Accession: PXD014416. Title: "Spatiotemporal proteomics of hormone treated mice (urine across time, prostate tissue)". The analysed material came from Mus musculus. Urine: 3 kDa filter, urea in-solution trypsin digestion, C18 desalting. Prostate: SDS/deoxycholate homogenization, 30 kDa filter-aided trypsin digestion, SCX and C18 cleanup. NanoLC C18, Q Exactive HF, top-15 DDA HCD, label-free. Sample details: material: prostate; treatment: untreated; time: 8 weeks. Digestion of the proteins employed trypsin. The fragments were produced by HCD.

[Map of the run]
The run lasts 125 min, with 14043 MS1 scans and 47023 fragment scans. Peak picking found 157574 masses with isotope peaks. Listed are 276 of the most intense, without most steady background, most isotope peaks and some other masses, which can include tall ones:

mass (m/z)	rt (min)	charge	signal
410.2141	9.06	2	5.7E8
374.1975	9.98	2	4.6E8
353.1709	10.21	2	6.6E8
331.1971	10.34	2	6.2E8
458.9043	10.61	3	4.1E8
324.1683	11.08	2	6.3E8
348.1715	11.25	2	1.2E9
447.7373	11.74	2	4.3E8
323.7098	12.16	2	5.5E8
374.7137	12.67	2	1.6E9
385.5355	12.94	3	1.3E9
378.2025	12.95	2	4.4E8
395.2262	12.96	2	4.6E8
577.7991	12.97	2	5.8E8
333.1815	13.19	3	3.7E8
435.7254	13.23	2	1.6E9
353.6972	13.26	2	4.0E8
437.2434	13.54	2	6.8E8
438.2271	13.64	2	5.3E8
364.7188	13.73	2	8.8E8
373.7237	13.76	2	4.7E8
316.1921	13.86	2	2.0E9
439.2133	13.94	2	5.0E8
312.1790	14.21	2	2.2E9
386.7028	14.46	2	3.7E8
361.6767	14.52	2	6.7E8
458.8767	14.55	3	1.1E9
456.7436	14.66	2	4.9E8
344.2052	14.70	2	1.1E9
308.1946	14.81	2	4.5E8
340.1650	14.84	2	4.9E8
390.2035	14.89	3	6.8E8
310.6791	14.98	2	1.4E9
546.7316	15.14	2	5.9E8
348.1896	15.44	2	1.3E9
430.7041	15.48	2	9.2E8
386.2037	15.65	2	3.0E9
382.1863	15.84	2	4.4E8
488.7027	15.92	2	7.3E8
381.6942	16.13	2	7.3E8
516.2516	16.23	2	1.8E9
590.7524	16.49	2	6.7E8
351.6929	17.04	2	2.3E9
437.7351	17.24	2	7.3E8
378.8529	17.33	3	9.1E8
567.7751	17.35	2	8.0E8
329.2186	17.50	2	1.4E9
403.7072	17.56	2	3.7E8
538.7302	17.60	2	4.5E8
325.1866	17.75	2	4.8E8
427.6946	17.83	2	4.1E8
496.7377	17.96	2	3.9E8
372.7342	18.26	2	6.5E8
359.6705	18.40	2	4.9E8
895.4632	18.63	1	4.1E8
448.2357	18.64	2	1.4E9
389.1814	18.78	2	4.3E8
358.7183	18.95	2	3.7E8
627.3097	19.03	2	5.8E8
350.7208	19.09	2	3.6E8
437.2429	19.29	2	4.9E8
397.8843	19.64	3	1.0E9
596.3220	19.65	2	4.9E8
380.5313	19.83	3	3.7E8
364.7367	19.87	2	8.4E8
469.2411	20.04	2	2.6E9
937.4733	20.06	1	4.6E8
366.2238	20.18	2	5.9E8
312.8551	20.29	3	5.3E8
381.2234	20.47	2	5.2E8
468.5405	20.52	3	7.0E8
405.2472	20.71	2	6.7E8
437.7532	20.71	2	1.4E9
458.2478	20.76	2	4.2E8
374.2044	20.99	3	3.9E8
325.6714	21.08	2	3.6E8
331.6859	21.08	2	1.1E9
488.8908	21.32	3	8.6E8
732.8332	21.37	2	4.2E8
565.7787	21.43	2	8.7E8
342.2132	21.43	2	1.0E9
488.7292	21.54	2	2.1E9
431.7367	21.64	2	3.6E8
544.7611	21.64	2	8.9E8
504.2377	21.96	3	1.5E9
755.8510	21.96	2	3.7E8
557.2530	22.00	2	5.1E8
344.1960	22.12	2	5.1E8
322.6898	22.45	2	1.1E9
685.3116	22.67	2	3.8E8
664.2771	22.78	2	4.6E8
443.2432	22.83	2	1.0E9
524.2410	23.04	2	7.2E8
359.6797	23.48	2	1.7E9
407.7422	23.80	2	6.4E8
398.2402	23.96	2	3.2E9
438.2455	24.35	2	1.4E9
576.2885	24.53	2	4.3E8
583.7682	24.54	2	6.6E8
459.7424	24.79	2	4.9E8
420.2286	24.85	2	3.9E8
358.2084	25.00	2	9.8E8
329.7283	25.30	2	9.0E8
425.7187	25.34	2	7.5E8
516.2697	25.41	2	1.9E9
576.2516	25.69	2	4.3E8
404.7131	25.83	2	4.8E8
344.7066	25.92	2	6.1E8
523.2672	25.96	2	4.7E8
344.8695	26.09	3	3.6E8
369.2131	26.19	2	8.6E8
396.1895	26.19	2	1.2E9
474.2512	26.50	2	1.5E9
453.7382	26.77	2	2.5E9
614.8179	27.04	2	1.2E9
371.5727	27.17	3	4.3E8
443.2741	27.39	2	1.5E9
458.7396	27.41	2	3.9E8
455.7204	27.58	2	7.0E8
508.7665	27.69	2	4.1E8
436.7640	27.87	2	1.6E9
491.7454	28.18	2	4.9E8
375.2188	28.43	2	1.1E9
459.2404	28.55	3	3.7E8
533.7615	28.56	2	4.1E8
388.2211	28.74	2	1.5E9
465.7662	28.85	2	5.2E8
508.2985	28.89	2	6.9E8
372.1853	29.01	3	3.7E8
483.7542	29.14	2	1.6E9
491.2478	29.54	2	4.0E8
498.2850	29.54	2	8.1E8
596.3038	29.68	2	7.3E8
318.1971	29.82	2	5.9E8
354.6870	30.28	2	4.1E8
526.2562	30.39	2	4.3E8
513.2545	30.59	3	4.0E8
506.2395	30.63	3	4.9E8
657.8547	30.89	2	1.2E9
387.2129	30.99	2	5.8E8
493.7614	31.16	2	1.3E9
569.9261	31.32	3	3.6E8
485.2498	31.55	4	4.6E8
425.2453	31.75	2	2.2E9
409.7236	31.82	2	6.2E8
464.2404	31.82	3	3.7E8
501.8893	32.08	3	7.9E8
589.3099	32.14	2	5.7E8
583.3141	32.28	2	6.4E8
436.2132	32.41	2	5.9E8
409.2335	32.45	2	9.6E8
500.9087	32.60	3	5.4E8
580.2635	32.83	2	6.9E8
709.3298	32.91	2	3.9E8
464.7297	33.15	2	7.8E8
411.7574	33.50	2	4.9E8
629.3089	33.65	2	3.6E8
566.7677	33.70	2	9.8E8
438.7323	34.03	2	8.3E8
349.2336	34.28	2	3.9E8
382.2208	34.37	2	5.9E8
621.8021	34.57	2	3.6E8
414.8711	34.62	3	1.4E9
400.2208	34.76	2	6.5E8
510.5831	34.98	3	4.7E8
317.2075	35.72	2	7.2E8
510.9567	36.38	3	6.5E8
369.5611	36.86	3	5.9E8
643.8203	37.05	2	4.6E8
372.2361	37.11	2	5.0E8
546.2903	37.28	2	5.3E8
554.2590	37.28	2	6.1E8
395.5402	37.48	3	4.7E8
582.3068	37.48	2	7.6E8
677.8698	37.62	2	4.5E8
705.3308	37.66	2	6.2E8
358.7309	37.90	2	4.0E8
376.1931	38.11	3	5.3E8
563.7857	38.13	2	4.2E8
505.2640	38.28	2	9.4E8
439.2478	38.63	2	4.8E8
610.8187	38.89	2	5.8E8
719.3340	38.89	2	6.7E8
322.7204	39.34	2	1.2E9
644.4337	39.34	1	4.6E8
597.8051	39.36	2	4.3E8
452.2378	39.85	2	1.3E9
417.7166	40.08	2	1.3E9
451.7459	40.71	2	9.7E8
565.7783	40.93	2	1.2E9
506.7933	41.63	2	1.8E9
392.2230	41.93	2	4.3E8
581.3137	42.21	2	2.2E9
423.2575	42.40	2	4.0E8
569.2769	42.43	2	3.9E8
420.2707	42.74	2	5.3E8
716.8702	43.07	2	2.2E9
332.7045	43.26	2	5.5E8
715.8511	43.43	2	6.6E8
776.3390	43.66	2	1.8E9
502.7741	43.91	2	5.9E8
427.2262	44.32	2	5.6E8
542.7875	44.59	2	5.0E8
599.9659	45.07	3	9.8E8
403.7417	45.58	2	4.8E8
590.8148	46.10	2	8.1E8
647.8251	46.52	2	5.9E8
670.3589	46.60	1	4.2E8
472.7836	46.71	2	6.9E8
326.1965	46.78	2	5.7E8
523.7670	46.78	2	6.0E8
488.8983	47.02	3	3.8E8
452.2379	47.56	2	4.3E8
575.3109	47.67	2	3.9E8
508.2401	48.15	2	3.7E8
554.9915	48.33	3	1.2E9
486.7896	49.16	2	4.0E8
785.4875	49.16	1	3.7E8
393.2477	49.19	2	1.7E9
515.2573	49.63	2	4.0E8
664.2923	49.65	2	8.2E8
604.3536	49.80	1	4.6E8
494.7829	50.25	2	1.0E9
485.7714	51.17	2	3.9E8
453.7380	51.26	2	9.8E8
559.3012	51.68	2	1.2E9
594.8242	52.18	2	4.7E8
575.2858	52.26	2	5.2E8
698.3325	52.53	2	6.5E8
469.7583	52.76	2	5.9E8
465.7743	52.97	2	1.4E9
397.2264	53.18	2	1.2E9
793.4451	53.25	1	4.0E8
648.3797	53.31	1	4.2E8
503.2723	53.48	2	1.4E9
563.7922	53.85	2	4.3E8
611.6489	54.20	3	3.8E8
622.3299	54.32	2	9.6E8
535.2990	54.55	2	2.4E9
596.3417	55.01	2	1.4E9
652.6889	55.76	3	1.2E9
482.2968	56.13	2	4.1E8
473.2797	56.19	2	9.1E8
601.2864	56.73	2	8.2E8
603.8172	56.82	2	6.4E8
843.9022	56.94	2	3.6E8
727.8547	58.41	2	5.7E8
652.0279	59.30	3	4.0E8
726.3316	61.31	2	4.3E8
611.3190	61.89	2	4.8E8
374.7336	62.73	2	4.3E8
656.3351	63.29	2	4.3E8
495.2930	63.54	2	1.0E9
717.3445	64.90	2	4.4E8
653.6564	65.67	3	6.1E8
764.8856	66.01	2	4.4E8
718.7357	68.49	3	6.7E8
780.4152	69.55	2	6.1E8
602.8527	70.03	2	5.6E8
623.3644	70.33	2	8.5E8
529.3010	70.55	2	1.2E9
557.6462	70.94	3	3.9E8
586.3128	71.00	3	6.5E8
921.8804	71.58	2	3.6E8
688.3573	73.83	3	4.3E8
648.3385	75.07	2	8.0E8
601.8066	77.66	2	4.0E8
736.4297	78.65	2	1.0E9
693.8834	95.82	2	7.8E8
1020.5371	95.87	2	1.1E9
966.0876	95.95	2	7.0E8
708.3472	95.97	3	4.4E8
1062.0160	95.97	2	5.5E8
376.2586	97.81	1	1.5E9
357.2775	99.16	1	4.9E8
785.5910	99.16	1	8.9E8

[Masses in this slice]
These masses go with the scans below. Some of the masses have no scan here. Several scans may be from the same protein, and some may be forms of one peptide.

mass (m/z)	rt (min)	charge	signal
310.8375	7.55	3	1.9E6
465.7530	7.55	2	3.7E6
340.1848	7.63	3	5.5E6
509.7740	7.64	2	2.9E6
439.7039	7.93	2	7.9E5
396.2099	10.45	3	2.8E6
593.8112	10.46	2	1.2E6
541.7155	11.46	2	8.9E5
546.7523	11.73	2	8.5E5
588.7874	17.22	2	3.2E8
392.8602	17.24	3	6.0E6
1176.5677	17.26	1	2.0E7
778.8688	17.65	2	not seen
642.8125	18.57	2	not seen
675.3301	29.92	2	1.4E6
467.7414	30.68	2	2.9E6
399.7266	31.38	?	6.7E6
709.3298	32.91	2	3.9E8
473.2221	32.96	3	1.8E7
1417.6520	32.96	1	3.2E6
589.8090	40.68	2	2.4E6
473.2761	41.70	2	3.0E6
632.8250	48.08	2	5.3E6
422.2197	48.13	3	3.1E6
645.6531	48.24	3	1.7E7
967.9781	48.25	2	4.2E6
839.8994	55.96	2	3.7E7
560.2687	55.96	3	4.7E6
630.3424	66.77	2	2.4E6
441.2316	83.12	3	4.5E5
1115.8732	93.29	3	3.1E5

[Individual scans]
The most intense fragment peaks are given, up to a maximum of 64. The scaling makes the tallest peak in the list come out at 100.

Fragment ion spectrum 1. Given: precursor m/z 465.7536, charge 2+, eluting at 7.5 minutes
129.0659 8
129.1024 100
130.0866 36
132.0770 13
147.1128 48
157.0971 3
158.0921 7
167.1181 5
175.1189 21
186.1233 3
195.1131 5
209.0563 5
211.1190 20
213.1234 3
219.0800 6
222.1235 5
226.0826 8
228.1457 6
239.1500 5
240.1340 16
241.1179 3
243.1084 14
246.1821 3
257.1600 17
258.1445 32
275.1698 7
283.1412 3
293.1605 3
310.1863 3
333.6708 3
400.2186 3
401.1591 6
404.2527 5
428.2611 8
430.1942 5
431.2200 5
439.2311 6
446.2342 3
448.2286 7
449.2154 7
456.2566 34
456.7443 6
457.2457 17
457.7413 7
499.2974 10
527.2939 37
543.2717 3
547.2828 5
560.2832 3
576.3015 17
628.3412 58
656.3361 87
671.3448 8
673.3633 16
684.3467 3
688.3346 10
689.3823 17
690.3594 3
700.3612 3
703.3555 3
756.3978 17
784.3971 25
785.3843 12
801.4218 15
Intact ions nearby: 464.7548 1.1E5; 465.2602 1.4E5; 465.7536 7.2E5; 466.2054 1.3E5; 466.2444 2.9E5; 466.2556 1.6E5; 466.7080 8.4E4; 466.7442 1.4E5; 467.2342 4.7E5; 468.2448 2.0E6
Peaks accounted for:
- 147.1128: y1+ +K
- 275.1698: y2+ +Q
- 703.3555: y6+
- 228.1457: b2+ +AR
- 456.2566: b4+ +VE
- 527.2939: b5+ +A
- 656.3361: b6+ +E
- 784.3971: b7+ +Q
- 129.1024: y1-H2O+
- 130.0866: y1-NH3+
- 257.1600: y2-H2O+
- 258.1445: y2-NH3+
- 211.1190: b2-NH3+
- 310.1863: b3-NH3+
- 439.2311: b4-NH3+
- 428.2611: a4+
- 499.2974: a5+
- 628.3412: a6+
- 756.3978: a7+
- 456.7443: precursor-H2O++
- 457.2457: precursor-NH3++
Candidate peptides:
* ARVEAEQK (0.99)
From: Caldesmon 1 (Cald1, E9QA15)

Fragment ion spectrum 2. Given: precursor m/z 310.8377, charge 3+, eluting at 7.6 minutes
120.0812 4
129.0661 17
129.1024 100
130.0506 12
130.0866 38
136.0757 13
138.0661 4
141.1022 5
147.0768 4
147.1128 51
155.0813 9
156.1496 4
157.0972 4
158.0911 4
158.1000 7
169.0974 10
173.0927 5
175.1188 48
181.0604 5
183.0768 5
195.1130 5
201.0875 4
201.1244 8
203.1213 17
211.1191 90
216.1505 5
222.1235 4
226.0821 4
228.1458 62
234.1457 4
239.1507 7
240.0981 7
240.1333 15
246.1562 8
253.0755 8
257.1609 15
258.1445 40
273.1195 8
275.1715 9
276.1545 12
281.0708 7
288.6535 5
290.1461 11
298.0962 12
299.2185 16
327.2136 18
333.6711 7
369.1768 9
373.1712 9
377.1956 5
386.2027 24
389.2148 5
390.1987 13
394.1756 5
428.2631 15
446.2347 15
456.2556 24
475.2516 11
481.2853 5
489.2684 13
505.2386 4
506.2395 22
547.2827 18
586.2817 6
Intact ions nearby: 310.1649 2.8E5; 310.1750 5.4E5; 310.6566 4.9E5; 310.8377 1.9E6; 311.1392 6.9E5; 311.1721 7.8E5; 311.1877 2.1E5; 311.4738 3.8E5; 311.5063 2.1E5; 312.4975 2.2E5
The same neutral mass as scan 1, at another charge and at about the same time. Recurring here: scan 1's b2+, b4+, y1+ and y2+.
Peaks accounted for:
- 147.1128: y1+ +K
- 275.1715: y2+ +Q
- 475.2516: y4+ +AE
- 228.1458: b2+ +AR
- 327.2136: b3+ +V
- 456.2556: b4+ +E
- 129.1024: y1-H2O+
- 130.0866: y1-NH3+
- 257.1609: y2-H2O+
- 258.1445: y2-NH3+
- 386.2027: y3-H2O+
- 586.2817: y5-H2O+
- 211.1191: b2-NH3+
- 299.2185: a3+
- 428.2631: a4+
- 173.0927: int(EA-CO)
- 183.0768: int(EA-H2O)
- 201.0875: int(EA)
Candidate peptides:
* ARVEAEQK (0.99)
From: Caldesmon 1 (Cald1, E9QA15)

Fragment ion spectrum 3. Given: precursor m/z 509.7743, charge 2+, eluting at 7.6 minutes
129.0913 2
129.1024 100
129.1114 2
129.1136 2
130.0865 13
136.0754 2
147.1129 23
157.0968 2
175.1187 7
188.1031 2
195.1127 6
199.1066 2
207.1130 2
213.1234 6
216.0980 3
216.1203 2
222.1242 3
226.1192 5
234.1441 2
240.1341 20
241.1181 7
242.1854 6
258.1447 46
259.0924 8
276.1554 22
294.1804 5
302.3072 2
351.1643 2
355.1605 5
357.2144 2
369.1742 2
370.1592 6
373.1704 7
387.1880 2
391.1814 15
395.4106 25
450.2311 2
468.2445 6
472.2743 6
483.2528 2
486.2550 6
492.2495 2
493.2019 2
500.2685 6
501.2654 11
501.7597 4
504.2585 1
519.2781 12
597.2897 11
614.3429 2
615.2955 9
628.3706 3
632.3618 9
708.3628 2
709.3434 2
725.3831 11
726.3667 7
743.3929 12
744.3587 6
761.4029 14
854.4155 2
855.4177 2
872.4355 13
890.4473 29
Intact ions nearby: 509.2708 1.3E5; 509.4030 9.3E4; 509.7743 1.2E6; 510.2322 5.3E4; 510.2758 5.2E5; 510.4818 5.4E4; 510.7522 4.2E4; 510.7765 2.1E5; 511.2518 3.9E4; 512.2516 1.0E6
Peaks accounted for:
- 147.1129: y1+ +K
- 276.1554: y2+ +E
- 391.1814: y3+ +D
- 519.2781: y4+ +K
- 632.3618: y5+ +I
- 761.4029: y6+ +E
- 890.4473: y7+ +E
- 258.1447: b2+ +KE
- 387.1880: b3+ +E
- 500.2685: b4+ +I
- 628.3706: b5+ +K
- 743.3929: b6+ +D
- 872.4355: b7+ +E
- 129.1024: y1-H2O+
- 130.0865: y1-NH3+
- 373.1704: y3-H2O+
- 240.1341: b2-H2O+
- 241.1181: b2-NH3+
- 369.1742: b3-H2O+
- 370.1592: b3-NH3+
- 725.3831: b6-H2O+
- 726.3667: b6-NH3+
- 855.4177: b7-NH3+
- 472.2743: a4+
- 501.2654: precursor-NH3++
- 242.1854: int(IK)
- 259.0924: int(EE)
- 357.2144: int(IKD)
- 486.2550: int(EIKD)
Candidate peptides:
* KEEIKDEK (0.99)
From: Caldesmon 1 (Cald1, E9QA15)

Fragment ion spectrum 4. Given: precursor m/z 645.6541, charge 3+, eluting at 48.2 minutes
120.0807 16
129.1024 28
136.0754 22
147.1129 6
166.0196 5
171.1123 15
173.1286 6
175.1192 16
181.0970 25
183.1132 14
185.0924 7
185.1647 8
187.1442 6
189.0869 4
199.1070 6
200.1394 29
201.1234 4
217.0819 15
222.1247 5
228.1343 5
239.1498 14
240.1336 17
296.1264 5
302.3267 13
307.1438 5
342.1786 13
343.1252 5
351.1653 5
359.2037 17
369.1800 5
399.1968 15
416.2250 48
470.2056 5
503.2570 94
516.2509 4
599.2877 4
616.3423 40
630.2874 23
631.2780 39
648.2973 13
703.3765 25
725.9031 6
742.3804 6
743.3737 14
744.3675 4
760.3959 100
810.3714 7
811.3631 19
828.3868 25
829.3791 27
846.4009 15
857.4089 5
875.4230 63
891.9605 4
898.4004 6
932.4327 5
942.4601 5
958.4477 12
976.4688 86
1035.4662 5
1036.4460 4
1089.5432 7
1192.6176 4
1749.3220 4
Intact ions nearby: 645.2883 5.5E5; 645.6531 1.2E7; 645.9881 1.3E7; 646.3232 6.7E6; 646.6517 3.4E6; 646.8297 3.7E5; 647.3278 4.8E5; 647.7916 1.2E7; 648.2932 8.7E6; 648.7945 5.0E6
Peaks accounted for:
- 175.1192: y1+ +R
- 359.2037: y3+ +PS
- 416.2250: y4+ +G
- 503.2570: y5+ +S
- 616.3423: y6+ +L
- 703.3765: y7+ +S
- 760.3959: y8+ +G
- 875.4230: y9+ +D
- 976.4688: y10+ +T
- 648.2973: b5+
- 846.4009: b7+ +PT
- 342.1786: y3-NH3+
- 399.1968: y4-NH3+
- 742.3804: y8-H2O+
- 743.3737: y8-NH3+
- 857.4089: y9-H2O+
- 239.1498: b2-H2O+
- 240.1336: b2-NH3+
- 120.0807: b2-H2O++
- 369.1800: b3-NH3+
- 185.0924: b3-NH3++
- 516.2509: b4-NH3+
- 630.2874: b5-H2O+
- 631.2780: b5-NH3+
- 828.3868: b7-H2O+
- 829.3791: b7-NH3+
- 942.4601: b8-NH3+
- 171.1123: int(PT-CO)
- 173.1286: int(SL-CO)
- 181.0970: int(PT-H2O)
- 183.1132: int(SL-H2O)
- 189.0869: int(TD-CO)
- 199.1070: int(PT)
- 201.1234: int(SL)
- 217.0819: int(TD)
Candidate peptides:
* QKEFDPTITDGSLSGPSR (0.99)
From: Caldesmon 1 (Cald1, E9QA15)

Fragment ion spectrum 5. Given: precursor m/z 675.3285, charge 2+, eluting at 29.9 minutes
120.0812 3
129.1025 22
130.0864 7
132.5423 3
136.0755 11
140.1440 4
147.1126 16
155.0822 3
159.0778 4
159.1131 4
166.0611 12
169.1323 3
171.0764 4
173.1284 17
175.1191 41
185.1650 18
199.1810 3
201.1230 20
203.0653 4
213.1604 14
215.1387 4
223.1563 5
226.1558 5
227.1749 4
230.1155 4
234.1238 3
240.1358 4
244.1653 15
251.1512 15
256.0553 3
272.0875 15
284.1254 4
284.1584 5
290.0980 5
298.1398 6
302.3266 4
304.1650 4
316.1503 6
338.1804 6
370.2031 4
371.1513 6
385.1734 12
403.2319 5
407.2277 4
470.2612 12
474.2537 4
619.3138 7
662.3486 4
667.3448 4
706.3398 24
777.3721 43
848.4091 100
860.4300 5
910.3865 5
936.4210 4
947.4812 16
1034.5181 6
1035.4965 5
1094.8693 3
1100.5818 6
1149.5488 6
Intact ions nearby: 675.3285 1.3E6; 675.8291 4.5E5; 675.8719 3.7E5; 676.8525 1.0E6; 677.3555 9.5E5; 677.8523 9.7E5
Peaks accounted for:
- 175.1191: y1+ +R
- 304.1650: y2+ +E
- 403.2319: y3+ +V
- 619.3138: y5+ +SE
- 706.3398: y6+ +S
- 777.3721: y7+ +A
- 848.4091: y8+ +A
- 947.4812: y9+ +V
- 1034.5181: y10+ +S
- 1149.5488: y11+ +D
- 201.1230: b2+ +LS
- 316.1503: b3+ +D
- 298.1398: b3-H2O+
- 385.1734: b4-H2O+
- 173.1284: a2+
- 159.0778: int(AS)
- 203.0653: int(SD)
- 230.1155: int(AAS)
- 272.0875: int(SDS-H2O)
- 290.0980: int(SDS)
Candidate peptides:
* LSDSVAASSEVER (0.99)
From: Thyroid hormone receptor interactor 11 (Trip11, B2RY51)

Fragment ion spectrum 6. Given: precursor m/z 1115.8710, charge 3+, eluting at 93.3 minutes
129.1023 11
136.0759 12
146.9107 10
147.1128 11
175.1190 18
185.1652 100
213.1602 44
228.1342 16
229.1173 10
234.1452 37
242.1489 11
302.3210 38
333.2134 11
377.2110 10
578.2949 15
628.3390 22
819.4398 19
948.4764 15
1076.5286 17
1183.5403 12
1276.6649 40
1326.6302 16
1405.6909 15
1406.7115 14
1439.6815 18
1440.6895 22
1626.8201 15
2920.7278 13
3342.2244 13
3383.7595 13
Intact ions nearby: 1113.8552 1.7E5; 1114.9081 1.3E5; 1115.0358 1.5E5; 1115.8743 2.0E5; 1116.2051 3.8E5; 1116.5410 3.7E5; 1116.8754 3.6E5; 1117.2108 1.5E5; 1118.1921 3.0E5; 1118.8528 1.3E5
Peaks accounted for:
- 147.1128: y1+ +K
- 234.1452: y2+ +S
- 333.2134: y3+ +V
- 578.2949: y5+ +NM
- 819.4398: y7+ +QL
- 948.4764: y8+ +E
- 1076.5286: y9+ +Q
- 1276.6649: y11+ +SL
- 1405.6909: y12+ +E
- 213.1602: b2+ +LV
- 129.1023: y1-H2O+
- 185.1652: a2+
- 228.1342: int(VQ)
- 229.1173: int(VE)
- 242.1489: int(LQ)
Candidate peptides:
* LVSSSNAMENASHQASVQVESLQEQLNMVSK (0.90)
From: Thyroid hormone receptor interactor 11 (Trip11, B2RY51)

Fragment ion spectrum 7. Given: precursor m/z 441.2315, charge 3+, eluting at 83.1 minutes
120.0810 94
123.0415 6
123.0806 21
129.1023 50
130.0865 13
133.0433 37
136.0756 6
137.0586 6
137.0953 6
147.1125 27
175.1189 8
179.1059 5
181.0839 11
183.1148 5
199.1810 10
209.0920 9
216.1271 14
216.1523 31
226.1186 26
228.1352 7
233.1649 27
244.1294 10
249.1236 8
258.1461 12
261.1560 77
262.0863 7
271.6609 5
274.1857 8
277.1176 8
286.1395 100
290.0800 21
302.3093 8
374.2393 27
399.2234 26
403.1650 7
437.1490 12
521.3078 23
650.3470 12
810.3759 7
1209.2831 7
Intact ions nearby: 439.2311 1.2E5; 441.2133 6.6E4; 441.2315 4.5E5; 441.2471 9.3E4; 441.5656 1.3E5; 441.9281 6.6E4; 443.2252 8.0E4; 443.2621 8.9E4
Peaks accounted for:
- 147.1125: y1+ +K
- 261.1560: y2+ +N
- 374.2393: y3+ +I
- 521.3078: y4+ +F
- 650.3470: y5+ +E
- 810.3759: y6+ +C[+57.0215]
- 286.1395: b3+ +DGI
- 399.2234: b4+ +I
- 129.1023: y1-H2O+
- 130.0865: y1-NH3+
- 244.1294: y2-NH3+
- 258.1461: a3+
- 228.1352: int(IN)
- 249.1236: int(EF-CO)
- 262.0863: int(C[+57.0215]E-CO)
- 277.1176: int(EF)
- 290.0800: int(C[+57.0215]E)
- 403.1650: int(LC[+57.0215]E)
- 437.1490: int(C[+57.0215]EF)
- 120.0810: immonium F
- 133.0433: immonium C(cam)
Candidate peptides:
* DGIILC[+57.0215]EFINK (0.99)
From: Calponin-1 (Cnn1, Q08091)

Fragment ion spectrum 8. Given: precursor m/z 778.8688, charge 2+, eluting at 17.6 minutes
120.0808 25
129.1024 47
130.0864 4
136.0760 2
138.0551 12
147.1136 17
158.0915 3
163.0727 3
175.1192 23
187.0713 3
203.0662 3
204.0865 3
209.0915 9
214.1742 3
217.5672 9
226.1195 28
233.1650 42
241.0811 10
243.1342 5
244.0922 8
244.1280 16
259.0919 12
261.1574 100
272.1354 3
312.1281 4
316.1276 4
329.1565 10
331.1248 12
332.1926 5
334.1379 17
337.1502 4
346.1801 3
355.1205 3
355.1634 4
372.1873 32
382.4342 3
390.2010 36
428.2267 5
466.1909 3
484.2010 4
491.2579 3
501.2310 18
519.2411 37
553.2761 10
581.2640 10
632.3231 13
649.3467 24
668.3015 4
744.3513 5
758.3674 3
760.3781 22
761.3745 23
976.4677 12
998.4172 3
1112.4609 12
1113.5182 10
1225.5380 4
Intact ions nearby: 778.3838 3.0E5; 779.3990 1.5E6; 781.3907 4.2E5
Peaks accounted for:
- 147.1136: y1+ +K
- 261.1574: y2+ +N
- 332.1926: y3+ +A
- 976.4677: y9+
- 1113.5182: y10+ +H
- 203.0662: b2+ +SD
- 331.1248: b3+ +Q
- 581.2640: b5+ +LH
- 668.3015: b6+ +S
- 998.4172: b9+ +SNE
- 1112.4609: b10+ +N
- 1225.5380: b11+ +L
- 129.1024: y1-H2O+
- 130.0864: y1-NH3+
- 244.1280: y2-NH3+
- 553.2761: a5+
- 312.1281: int(HSS)
Candidate peptides:
* SDQLHSSNENLANK (0.99)
From: Thyroid hormone receptor interactor 11 (Trip11, B2RY51)

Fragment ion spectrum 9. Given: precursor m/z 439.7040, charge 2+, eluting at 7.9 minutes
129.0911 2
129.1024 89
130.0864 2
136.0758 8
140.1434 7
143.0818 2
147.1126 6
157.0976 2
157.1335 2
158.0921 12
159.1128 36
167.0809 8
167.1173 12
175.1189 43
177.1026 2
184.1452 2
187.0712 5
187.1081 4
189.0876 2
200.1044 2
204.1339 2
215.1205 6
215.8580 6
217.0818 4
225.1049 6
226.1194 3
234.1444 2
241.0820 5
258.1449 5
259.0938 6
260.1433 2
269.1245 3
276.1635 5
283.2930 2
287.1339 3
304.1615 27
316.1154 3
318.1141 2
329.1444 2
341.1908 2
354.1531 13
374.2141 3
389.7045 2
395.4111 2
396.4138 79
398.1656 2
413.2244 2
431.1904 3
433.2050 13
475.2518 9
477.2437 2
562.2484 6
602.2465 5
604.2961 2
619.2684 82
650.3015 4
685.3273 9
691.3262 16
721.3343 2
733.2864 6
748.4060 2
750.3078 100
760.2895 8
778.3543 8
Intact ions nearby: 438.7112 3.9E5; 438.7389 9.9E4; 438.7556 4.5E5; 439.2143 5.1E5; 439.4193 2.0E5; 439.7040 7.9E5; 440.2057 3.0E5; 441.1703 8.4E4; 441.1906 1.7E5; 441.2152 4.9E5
Peaks accounted for:
- 175.1189: y1+ +R
- 304.1615: y2+ +E
- 433.2050: y3+ +E
- 562.2484: y4+ +E
- 619.2684: y5+ +G
- 750.3078: y6+ +M
- 260.1433: b2+ +KM
- 158.0921: y1-NH3+
- 287.1339: y2-NH3+
- 602.2465: y5-NH3+
- 733.2864: y6-NH3+
- 431.1904: precursor-NH3++
- 187.0712: int(GE)
- 241.0820: int(EE-H2O)
- 259.0938: int(EE)
- 316.1154: int(GEE)
- 318.1141: int(MGE)
Candidate peptides:
* KMGEEER (0.99)
From: Caldesmon 1 (Cald1, E9QA15)

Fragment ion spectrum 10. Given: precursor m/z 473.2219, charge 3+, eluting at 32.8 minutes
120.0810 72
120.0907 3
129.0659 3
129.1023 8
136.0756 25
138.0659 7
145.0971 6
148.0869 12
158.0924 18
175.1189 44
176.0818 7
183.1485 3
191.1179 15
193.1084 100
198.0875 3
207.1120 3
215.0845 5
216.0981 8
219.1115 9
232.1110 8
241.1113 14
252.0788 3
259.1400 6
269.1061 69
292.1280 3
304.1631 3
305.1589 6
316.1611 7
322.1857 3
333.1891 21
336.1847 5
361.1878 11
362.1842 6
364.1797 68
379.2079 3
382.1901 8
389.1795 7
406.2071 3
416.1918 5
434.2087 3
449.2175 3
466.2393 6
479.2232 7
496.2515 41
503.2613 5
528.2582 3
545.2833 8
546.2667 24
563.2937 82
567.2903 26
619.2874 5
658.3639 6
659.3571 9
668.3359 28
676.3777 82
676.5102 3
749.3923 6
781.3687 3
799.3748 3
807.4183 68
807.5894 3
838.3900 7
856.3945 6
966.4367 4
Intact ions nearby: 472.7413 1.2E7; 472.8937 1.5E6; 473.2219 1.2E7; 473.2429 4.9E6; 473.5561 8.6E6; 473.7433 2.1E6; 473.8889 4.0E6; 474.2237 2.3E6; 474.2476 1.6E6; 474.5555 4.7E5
Peaks accounted for:
- 175.1189: y1+ +R
- 333.1891: y3+ +GT
- 496.2515: y4+ +Y
- 567.2903: y5+ +A
- 668.3359: y6+ +T
- 799.3748: y7+ +M
- 856.3945: y8+ +G
- 219.1115: b2+ +FA
- 434.2087: b4+ +SQ
- 619.2874: b6+ +QG
- 158.0924: y1-NH3+
- 259.1400: y2-NH3+
- 316.1611: y3-NH3+
- 479.2232: y4-NH3+
- 781.3687: y7-H2O+
- 838.3900: y8-H2O+
- 966.4367: y9-H2O+
- 416.1918: b4-H2O+
- 191.1179: a2+
- 406.2071: a4+
- 292.1280: int(AYG)
- 120.0810: immonium F
- 136.0756: immonium Y
Candidate peptides:
* FASQQGMTAYGTR (0.99)
From: Calponin-1 (Cnn1, Q08091)

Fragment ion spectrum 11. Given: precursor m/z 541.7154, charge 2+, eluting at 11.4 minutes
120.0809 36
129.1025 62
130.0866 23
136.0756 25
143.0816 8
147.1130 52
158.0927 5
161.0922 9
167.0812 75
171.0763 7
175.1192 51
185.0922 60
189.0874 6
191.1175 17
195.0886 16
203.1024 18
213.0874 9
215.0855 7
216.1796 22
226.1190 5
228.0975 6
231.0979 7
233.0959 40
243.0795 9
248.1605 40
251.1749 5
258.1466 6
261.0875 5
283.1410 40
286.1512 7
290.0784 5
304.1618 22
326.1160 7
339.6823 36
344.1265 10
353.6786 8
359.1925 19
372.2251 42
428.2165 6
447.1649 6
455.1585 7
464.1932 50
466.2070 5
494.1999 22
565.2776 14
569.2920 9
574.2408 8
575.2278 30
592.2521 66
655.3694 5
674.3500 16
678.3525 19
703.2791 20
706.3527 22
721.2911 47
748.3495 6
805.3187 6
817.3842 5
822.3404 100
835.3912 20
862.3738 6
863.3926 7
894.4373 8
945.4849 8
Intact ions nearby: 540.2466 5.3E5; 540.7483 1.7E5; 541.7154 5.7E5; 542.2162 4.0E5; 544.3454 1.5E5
Peaks accounted for:
- 175.1192: y1+ +R
- 304.1618: y2+ +E
- 464.1932: y3+ +C[+57.0215]
- 592.2521: y4+ +Q
- 721.2911: y5+ +E
- 822.3404: y6+ +T
- 261.0875: b2+ +EM
- 158.0927: y1-NH3+
- 286.1512: y2-H2O+
- 447.1649: y3-NH3+
- 574.2408: y4-H2O+
- 575.2278: y4-NH3+
- 703.2791: y5-H2O+
- 805.3187: y6-NH3+
- 243.0795: b2-H2O+
- 344.1265: b3-H2O+
- 233.0959: a2+
Candidate peptides:
* EMTEQC[+57.0215]ER (0.99)
From: Thyroid hormone receptor interactor 11 (Trip11, B2RY51)

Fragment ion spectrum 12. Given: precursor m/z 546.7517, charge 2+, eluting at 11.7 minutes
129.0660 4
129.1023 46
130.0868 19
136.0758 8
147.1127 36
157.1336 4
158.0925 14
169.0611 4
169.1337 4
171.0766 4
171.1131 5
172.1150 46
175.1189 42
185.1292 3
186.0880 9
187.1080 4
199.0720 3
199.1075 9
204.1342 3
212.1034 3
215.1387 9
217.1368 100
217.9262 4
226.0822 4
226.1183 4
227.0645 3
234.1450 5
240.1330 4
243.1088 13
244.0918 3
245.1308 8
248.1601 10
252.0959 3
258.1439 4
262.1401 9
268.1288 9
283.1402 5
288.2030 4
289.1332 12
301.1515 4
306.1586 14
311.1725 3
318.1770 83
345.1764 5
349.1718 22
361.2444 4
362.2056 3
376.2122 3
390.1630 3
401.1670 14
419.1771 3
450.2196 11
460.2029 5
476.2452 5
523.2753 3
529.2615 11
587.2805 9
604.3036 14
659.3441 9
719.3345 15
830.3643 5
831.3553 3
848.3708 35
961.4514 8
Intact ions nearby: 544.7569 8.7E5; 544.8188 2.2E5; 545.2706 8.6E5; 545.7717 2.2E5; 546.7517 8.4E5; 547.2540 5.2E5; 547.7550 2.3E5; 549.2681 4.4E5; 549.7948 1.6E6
Peaks accounted for:
- 147.1127: y1+ +K
- 234.1450: y2+ +S
- 362.2056: y3+ +Q
- 476.2452: y4+ +N
- 604.3036: y5+ +Q
- 719.3345: y6+ +D
- 848.3708: y7+ +E
- 961.4514: y8+ +I
- 245.1308: b2+ +MI
- 129.1023: y1-H2O+
- 130.0868: y1-NH3+
- 345.1764: y3-NH3+
- 587.2805: y5-NH3+
- 830.3643: y7-H2O+
- 831.3553: y7-NH3+
- 217.1368: a2+
Candidate peptides:
* MIEDQNQSK (0.99)
From: Thyroid hormone receptor interactor 11 (Trip11, B2RY51)

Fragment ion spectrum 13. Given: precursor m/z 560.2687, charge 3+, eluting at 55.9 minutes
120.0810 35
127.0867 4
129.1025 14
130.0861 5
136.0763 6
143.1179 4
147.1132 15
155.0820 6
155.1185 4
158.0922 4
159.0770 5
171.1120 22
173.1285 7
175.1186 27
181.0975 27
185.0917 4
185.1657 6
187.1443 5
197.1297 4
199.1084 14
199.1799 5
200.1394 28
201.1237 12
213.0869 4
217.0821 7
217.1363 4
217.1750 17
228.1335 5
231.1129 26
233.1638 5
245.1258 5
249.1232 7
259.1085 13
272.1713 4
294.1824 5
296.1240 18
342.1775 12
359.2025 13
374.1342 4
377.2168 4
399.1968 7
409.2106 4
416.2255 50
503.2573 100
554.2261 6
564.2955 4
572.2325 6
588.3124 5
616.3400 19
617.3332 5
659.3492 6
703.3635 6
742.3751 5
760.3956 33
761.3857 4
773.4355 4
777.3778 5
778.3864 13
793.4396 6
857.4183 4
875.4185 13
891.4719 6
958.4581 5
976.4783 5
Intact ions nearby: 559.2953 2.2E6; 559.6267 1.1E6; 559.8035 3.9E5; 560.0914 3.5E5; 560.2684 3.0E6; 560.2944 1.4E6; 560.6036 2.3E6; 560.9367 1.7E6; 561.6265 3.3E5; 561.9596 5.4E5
Compared with scan 4, this peptide measures about 256.16 Da lighter. Recurring here: that scan's y3+, y4+, y5+, y6+, y7+, y8+, y9+ and y10+.
Peaks accounted for:
- 175.1186: y1+ +R
- 359.2025: y3+ +PS
- 416.2255: y4+ +G
- 503.2573: y5+ +S
- 616.3400: y6+ +L
- 703.3635: y7+ +S
- 760.3956: y8+ +G
- 875.4185: y9+ +D
- 976.4783: y10+ +T
- 158.0922: y1-NH3+
- 245.1258: y2-NH3+
- 342.1775: y3-NH3+
- 399.1968: y4-NH3+
- 742.3751: y8-H2O+
- 857.4183: y9-H2O+
- 958.4581: y10-H2O+
- 259.1085: b2-H2O+
- 374.1342: b3-H2O+
- 572.2325: b5-H2O+
- 249.1232: a2+
- 127.0867: int(GP-CO)
- 155.0820: int(GP)
- 171.1120: int(PT-CO)
- 173.1285: int(SL-CO)
- 181.0975: int(PT-H2O)
- 185.0917: int(PS)
- 199.1084: int(PT)
- 201.1237: int(SL)
- 213.0869: int(DP)
- 217.0821: int(TD)
- 120.0810: immonium F
Candidate peptides:
* EFDPTITDGSLSGPSR (0.99)
From: Caldesmon 1 (Cald1, E9QA15)

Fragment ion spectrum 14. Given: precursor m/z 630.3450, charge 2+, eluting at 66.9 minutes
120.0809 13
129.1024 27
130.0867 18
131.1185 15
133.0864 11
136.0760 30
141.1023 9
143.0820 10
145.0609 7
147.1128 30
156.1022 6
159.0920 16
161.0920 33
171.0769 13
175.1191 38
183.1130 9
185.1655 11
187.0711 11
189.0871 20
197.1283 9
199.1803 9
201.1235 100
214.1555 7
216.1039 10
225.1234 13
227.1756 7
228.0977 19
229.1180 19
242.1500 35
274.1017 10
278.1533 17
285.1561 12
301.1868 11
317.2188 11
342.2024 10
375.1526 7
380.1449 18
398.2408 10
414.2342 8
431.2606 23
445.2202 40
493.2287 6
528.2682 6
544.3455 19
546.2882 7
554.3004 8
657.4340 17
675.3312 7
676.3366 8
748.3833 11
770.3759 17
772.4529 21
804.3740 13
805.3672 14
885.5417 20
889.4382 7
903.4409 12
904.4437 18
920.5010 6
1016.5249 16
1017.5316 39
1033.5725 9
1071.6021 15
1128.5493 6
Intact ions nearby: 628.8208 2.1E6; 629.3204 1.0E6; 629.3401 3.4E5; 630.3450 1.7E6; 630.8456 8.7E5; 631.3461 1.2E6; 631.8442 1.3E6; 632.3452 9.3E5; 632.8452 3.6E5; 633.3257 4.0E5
Peaks accounted for:
- 147.1128: y1+ +K
- 317.2188: y3+ +GL
- 431.2606: y4+ +N
- 544.3455: y5+ +I
- 657.4340: y6+ +I
- 772.4529: y7+ +D
- 885.5417: y8+ +L
- 1071.6021: y10+ +GE
- 189.0871: b2+ +TS
- 375.1526: b4+ +GE
- 129.1024: y1-H2O+
- 130.0867: y1-NH3+
- 414.2342: y4-NH3+
- 171.0769: b2-H2O+
- 228.0977: b3-H2O+
- 161.0920: a2+
- 274.1017: int(SGE)
- 285.1561: int(ING)
- 342.2024: int(LDI)
- 398.2408: int(IING)
Candidate peptides:
* TSGELDIINGLK (0.99)
From: Ubiquitin carboxyl-terminal hydrolase 16 (Usp16, Q99LG0)

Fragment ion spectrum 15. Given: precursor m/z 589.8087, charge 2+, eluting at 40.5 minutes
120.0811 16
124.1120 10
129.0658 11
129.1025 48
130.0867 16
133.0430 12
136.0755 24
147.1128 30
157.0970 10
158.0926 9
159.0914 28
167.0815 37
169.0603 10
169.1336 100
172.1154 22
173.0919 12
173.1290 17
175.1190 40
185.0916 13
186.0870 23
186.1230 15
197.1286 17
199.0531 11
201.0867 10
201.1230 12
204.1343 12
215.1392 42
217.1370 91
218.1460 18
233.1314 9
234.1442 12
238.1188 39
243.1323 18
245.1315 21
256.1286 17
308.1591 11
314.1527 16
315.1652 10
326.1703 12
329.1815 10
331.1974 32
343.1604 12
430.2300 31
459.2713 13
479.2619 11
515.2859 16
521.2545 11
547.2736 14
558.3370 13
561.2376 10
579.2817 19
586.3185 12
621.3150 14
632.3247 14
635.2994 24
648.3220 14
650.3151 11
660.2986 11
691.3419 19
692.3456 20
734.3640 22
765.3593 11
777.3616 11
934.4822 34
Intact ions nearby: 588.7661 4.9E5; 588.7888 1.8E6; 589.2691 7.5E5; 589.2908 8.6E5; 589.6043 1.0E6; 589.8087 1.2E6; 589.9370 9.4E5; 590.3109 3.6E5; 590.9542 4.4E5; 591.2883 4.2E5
Peaks accounted for:
- 147.1128: y1+ +K
- 204.1343: y2+ +G
- 521.2545: y5+ +STE
- 635.2994: y6+ +N
- 734.3640: y7+ +V
- 934.4822: y9+ +SL
- 245.1315: b2+ +LM
- 129.1025: y1-H2O+
- 130.0867: y1-NH3+
- 186.1230: y2-H2O+
- 315.1652: y3-H2O+
- 314.1527: b3-H2O+
- 217.1370: a2+
Candidate peptides:
* LMSLVNSTEGK (0.99)
From: Thyroid hormone receptor interactor 11 (Trip11, B2RY51)

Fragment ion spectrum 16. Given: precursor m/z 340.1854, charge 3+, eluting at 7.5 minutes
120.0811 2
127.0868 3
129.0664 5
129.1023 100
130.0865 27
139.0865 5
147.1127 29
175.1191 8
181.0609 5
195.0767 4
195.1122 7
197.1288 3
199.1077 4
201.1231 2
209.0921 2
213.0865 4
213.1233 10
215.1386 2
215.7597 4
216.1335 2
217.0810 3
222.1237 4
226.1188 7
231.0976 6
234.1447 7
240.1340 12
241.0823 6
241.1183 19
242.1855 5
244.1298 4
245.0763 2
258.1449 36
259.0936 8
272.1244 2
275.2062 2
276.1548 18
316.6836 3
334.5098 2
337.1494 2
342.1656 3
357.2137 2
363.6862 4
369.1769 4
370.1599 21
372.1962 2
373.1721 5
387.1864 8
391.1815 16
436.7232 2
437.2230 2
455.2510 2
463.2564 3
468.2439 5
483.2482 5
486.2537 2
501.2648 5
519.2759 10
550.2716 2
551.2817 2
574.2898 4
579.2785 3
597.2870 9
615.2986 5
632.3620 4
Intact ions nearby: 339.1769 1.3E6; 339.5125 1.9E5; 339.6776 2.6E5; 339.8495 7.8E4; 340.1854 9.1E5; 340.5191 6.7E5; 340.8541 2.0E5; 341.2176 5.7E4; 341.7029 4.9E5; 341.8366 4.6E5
Same neutral mass as scan 3, at another charge and at about the same time. Shared peaks include that scan's b2+, b3+, y1+, y2+, y3+, y4+ and y5+.
Peaks accounted for:
- 147.1127: y1+ +K
- 276.1548: y2+ +E
- 391.1815: y3+ +D
- 519.2759: y4+ +K
- 632.3620: y5+ +I
- 316.6836: y5++
- 258.1449: b2+ +KE
- 387.1864: b3+ +E
- 372.1962: b6++ +IKD
- 436.7232: b7++ +E
- 129.1023: y1-H2O+
- 130.0865: y1-NH3+
- 373.1721: y3-H2O+
- 501.2648: y4-H2O+
- 240.1340: b2-H2O+
- 241.1183: b2-NH3+
- 369.1769: b3-H2O+
- 370.1599: b3-NH3+
- 483.2482: b4-NH3+
- 363.6862: b6-NH3++
- 334.5098: precursor-NH3+++
- 216.1335: int(KD-CO)
- 217.0810: int(DE-CO)
- 231.0976: int(EE-CO)
- 241.0823: int(EE-H2O)
- 242.1855: int(IK)
- 244.1298: int(KD)
- 245.0763: int(DE)
- 259.0936: int(EE)
- 357.2137: int(IKD)
- 486.2537: int(EIKD)
Candidate peptides:
* KEEIKDEK (0.99)
From: Caldesmon 1 (Cald1, E9QA15)

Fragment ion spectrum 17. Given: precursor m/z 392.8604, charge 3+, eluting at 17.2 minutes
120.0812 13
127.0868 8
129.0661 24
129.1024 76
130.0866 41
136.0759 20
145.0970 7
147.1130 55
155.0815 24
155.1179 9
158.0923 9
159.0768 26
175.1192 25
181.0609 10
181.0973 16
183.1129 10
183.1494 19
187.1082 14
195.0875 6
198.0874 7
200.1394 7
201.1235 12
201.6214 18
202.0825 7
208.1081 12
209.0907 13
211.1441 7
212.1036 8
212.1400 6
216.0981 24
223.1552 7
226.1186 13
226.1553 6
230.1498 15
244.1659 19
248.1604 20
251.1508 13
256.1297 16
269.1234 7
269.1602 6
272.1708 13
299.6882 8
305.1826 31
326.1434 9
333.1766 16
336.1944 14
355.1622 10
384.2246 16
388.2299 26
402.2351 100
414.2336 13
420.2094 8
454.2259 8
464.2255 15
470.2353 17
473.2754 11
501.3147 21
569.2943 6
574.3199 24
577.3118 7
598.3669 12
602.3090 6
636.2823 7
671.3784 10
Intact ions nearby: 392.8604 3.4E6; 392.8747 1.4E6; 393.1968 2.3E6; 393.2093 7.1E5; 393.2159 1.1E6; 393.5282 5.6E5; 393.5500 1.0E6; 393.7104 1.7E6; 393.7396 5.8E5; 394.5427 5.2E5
Peaks accounted for:
- 147.1130: y1+ +K
- 248.1604: y2+ +T
- 305.1826: y3+ +G
- 402.2351: y4+ +P
- 201.6214: y4++
- 473.2754: y5+ +A
- 574.3199: y6+ +T
- 129.0661: b2+ +GA
- 216.0981: b3+ +S
- 129.1024: y1-H2O+
- 130.0866: y1-NH3+
- 230.1498: y2-H2O+
- 384.2246: y4-H2O+
- 198.0874: b3-H2O+
- 326.1434: b4-H2O+
- 226.1186: int(APG)
- 256.1297: int(PGT)
Candidate peptides:
* GASQAGMTAPGTK (0.99)
From: Calponin-1 (Cnn1, Q08091)

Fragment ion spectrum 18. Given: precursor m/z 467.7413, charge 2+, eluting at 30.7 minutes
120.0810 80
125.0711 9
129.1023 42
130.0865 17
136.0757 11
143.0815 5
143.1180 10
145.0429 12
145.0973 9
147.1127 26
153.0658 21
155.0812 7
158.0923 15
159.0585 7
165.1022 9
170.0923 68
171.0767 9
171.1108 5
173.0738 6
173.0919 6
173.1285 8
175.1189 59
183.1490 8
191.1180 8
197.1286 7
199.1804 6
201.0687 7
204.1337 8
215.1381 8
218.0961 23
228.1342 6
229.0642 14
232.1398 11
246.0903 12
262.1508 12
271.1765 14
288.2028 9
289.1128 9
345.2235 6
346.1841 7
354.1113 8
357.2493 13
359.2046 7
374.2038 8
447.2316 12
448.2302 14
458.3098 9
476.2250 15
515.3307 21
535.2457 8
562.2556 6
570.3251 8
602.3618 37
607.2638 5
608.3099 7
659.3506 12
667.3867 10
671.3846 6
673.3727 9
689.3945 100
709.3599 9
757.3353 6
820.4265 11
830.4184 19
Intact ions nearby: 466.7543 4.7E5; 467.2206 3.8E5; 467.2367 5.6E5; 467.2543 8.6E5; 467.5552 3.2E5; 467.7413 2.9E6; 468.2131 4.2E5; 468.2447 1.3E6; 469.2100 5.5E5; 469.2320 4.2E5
Peaks accounted for:
- 175.1189: y1+ +R
- 288.2028: y2+ +L
- 458.3098: y4+ +GI
- 515.3307: y5+ +G
- 602.3618: y6+ +S
- 689.3945: y7+ +S
- 820.4265: y8+ +M
- 246.0903: b2+ +NM
- 158.0923: y1-NH3+
- 271.1765: y2-NH3+
- 671.3846: y7-H2O+
- 229.0642: b2-NH3+
- 218.0961: a2+
- 228.1342: int(GGI)
- 289.1128: int(SSGG)
Candidate peptides:
* NMSSGGILR (0.99)
From: Lipopolysaccharide-responsive and beige-like anchor protein (Lrba, Q9ESE1)

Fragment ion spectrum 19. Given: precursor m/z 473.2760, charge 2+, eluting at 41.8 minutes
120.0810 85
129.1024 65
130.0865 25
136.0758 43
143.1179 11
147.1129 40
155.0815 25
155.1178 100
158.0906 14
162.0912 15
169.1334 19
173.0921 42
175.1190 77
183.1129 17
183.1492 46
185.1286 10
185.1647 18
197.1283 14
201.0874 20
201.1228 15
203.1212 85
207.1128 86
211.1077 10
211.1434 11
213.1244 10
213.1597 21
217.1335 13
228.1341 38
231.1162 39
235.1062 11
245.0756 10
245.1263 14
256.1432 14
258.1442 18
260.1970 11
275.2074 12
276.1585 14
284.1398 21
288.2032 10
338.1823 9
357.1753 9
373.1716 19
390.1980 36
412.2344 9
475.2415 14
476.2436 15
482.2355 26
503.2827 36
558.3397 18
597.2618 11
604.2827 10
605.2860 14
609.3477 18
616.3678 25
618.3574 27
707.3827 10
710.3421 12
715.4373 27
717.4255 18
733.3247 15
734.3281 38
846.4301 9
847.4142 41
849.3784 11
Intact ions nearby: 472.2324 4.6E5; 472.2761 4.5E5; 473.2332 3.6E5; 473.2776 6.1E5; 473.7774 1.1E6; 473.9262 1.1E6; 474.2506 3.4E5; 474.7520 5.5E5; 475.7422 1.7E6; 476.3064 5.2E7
Peaks accounted for:
- 147.1129: y1+ +K
- 276.1585: y2+ +E
- 390.1980: y3+ +N
- 503.2827: y4+ +L
- 616.3678: y5+ +I
- 715.4373: y6+ +V
- 231.1162: b2+ +VM
- 129.1024: y1-H2O+
- 130.0865: y1-NH3+
- 258.1442: y2-H2O+
- 373.1716: y3-NH3+
- 203.1212: a2+
- 357.1753: int(LNE)
Candidate peptides:
* VMVILNEK (0.99)
From: Thyroid hormone receptor interactor 11 (Trip11, B2RY51)

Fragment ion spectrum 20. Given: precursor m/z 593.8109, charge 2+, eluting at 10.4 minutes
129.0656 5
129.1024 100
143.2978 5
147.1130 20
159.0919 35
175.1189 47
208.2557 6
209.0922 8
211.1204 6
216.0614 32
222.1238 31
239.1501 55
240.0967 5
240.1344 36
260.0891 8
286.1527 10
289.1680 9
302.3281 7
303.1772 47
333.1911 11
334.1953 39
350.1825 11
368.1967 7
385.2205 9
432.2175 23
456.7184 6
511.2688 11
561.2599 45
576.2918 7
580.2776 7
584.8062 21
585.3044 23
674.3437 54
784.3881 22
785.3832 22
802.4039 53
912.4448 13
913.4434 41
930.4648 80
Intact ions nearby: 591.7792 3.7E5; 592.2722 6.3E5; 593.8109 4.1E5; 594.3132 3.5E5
Peaks accounted for:
- 175.1189: y1+ +R
- 303.1772: y2+ +Q
- 432.2175: y3+ +E
- 561.2599: y4+ +E
- 674.3437: y5+ +L
- 802.4039: y6+ +Q
- 930.4648: y7+ +Q
- 385.2205: b3+ +QKQ
- 286.1527: y2-NH3+
- 784.3881: y6-H2O+
- 785.3832: y6-NH3+
- 912.4448: y7-H2O+
- 913.4434: y7-NH3+
- 239.1501: b2-H2O+
- 240.1344: b2-NH3+
- 368.1967: b3-NH3+
- 584.8062: precursor-H2O++
- 585.3044: precursor-NH3++
Candidate peptides:
* QKQQLEEQR (0.99)
From: Caldesmon 1 (Cald1, E9QA15)

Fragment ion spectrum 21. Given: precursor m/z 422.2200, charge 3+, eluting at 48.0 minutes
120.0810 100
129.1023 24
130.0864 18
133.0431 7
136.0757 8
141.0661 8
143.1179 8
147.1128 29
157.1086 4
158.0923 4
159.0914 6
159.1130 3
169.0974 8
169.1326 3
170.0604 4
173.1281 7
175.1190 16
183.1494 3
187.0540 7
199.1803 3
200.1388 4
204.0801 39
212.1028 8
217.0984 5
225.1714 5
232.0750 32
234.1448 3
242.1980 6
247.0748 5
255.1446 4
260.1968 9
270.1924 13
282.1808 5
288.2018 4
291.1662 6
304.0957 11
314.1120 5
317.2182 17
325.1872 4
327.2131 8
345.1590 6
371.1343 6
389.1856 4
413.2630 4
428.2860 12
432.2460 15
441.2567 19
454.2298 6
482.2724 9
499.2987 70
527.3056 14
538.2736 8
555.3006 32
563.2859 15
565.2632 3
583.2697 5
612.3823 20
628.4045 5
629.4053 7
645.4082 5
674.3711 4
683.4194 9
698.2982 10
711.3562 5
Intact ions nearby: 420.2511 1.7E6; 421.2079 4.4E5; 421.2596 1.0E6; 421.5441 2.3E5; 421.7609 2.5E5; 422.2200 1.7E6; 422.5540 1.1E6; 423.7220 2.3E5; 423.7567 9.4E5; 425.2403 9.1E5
Peaks accounted for:
- 147.1128: y1+ +K
- 260.1968: y2+ +L
- 317.2182: y3+ +G
- 159.1130: y3++
- 432.2460: y4+ +D
- 563.2859: y5+ +M
- 270.1924: b2+ +RI
- 327.2131: b3+ +G
- 441.2567: b4+ +N
- 555.3006: b5+ +N
- 129.1023: y1-H2O+
- 130.0864: y1-NH3+
- 538.2736: b5-NH3+
- 242.1980: a2+
- 413.2630: a4+
- 527.3056: a5+
- 304.0957: int(MDG)
- 120.0810: immonium F
Candidate peptides:
* RIGNNFMDGLK (0.99)
From: Calponin-1 (Cnn1, Q08091)

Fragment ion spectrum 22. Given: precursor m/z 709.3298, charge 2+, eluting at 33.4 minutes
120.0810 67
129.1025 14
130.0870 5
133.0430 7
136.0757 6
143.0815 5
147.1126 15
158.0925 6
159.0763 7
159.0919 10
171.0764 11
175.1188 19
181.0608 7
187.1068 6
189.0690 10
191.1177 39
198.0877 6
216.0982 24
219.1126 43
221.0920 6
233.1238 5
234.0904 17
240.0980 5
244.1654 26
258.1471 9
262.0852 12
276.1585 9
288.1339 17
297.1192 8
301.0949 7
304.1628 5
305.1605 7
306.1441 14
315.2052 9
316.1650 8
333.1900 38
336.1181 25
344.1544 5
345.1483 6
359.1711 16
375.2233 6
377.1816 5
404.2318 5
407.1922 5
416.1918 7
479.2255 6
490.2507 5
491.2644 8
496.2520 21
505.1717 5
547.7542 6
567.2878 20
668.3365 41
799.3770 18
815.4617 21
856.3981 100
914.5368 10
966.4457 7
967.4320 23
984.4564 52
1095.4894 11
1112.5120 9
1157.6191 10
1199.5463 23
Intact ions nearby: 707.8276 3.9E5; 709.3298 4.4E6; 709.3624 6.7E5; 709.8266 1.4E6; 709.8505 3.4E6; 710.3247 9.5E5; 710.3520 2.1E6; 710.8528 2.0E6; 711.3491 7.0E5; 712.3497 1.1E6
Same neutral mass as scan 10, at another charge. Recurring here: scan 10's b2+, y1+, y3+, y4+, y5+, y6+, y7+ and y8+.
Peaks accounted for:
- 175.1188: y1+ +R
- 333.1900: y3+ +GT
- 496.2520: y4+ +Y
- 567.2878: y5+ +A
- 668.3365: y6+ +T
- 799.3770: y7+ +M
- 856.3981: y8+ +G
- 984.4564: y9+ +Q
- 1112.5120: y10+ +Q
- 1199.5463: y11+ +S
- 219.1126: b2+ +FA
- 306.1441: b3+ +S
- 158.0925: y1-NH3+
- 316.1650: y3-NH3+
- 479.2255: y4-NH3+
- 966.4457: y9-H2O+
- 967.4320: y9-NH3+
- 1095.4894: y10-NH3+
- 547.7542: y10-H2O++
- 288.1339: b3-H2O+
- 416.1918: b4-H2O+
- 191.1177: a2+
- 159.0763: int(AS)
- 189.0690: int(GM)
- 198.0877: int(SQ-H2O)
- 216.0982: int(SQ)
- 221.0920: int(YG)
- 344.1544: int(SQQ)
- 120.0810: immonium F
- 136.0757: immonium Y
Candidate peptides:
* FASQQGMTAYGTR (0.99)
From: Calponin-1 (Cnn1, Q08091)
Likely co-fragmented peptide: C[+57.0215]TGGEVGATSALAPK/2 at m/z 709.85, with y1+ 147.1126, y2+ 244.1654, b2+ 262.0852, y3+ 315.2052, b5+ 505.1717, y9+ 815.4617, y13+ 1157.6191

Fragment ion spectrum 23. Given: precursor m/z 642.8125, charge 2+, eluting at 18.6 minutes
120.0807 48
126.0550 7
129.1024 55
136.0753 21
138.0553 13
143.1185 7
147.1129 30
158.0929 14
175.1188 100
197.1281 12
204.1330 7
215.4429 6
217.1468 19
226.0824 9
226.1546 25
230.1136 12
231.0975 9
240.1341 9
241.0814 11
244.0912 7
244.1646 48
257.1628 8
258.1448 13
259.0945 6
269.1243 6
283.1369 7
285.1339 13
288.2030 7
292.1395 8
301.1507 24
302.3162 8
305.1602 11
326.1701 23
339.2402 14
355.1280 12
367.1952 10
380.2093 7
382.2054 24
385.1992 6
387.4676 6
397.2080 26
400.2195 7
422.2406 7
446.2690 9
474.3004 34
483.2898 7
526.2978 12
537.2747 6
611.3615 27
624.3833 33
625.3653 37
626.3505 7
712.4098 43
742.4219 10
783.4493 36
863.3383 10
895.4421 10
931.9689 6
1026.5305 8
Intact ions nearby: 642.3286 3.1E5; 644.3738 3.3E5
Peaks accounted for:
- 175.1188: y1+ +R
- 288.2030: y2+ +L
- 474.3004: y4+ +SV
- 611.3615: y5+ +H
- 712.4098: y6+ +T
- 783.4493: y7+ +A
- 1026.5305: y9+ +NE
- 259.0945: b2+ +EE
- 158.0929: y1-NH3+
- 241.0814: b2-H2O+
- 355.1280: b3-H2O+
- 231.0975: a2+
Candidate peptides:
* EENEATHSVLR (0.99)
From: Thyroid hormone receptor interactor 11 (Trip11, B2RY51)

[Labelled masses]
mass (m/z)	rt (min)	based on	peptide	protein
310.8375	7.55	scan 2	ARVEAEQK	Cald1
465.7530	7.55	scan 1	ARVEAEQK	Cald1
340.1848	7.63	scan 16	KEEIKDEK	Cald1
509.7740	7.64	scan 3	KEEIKDEK	Cald1
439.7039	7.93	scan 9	KMGEEER	Cald1
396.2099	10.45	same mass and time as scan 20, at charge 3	QKQQLEEQR	Cald1
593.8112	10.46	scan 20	QKQQLEEQR	Cald1
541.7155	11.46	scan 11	EMTEQC[+57.0215]ER	Trip11
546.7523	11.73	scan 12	MIEDQNQSK	Trip11
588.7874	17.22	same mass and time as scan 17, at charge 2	GASQAGMTAPGTK	Cnn1
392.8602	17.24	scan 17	GASQAGMTAPGTK	Cnn1
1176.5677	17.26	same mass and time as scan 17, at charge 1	GASQAGMTAPGTK	Cnn1
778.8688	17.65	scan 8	SDQLHSSNENLANK	Trip11
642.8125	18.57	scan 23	EENEATHSVLR	Trip11
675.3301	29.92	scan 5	LSDSVAASSEVER	Trip11
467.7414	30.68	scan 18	NMSSGGILR	Lrba
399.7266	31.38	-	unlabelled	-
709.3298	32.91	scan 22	FASQQGMTAYGTR	Cnn1
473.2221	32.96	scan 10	FASQQGMTAYGTR	Cnn1
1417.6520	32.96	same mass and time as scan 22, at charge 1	FASQQGMTAYGTR	Cnn1
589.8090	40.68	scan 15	LMSLVNSTEGK	Trip11
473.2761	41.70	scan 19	VMVILNEK	Trip11
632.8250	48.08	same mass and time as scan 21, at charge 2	RIGNNFMDGLK	Cnn1
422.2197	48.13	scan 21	RIGNNFMDGLK	Cnn1
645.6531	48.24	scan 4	QKEFDPTITDGSLSGPSR	Cald1
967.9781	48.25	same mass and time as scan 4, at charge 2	QKEFDPTITDGSLSGPSR	Cald1
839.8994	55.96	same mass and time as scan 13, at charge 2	EFDPTITDGSLSGPSR	Cald1
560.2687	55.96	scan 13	EFDPTITDGSLSGPSR	Cald1
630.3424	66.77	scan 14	TSGELDIINGLK	Usp16
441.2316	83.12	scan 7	DGIILC[+57.0215]EFINK	Cnn1
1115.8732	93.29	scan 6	LVSSSNAMENASHQASVQVESLQEQLNMVSK	Trip11

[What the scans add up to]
- Scans 1, 2, 3, 4, 9, 13, 16 and 20: 6 peptides of Caldesmon 1 (Cald1, E9QA15). These scans cover residues 118-135, 254-260, 293-300, 365-373 and 437-444 of its 768 residues.
- Scans 5, 6, 8, 11, 12, 15, 19 and 23: 8 peptides of Thyroid hormone receptor interactor 11 (Trip11, B2RY51). These scans cover residues 55-65, 345-352, 915-923, 1098-1105, 1370-1382, 1417-1430, 1617-1647 and 1765-1775 of its 1976 residues.
- Scans 7, 10, 17, 21 and 22: 4 peptides of Calponin-1 (Cnn1, Q08091). These scans cover residues 45-66, 173-185 and 213-225 of its 297 residues.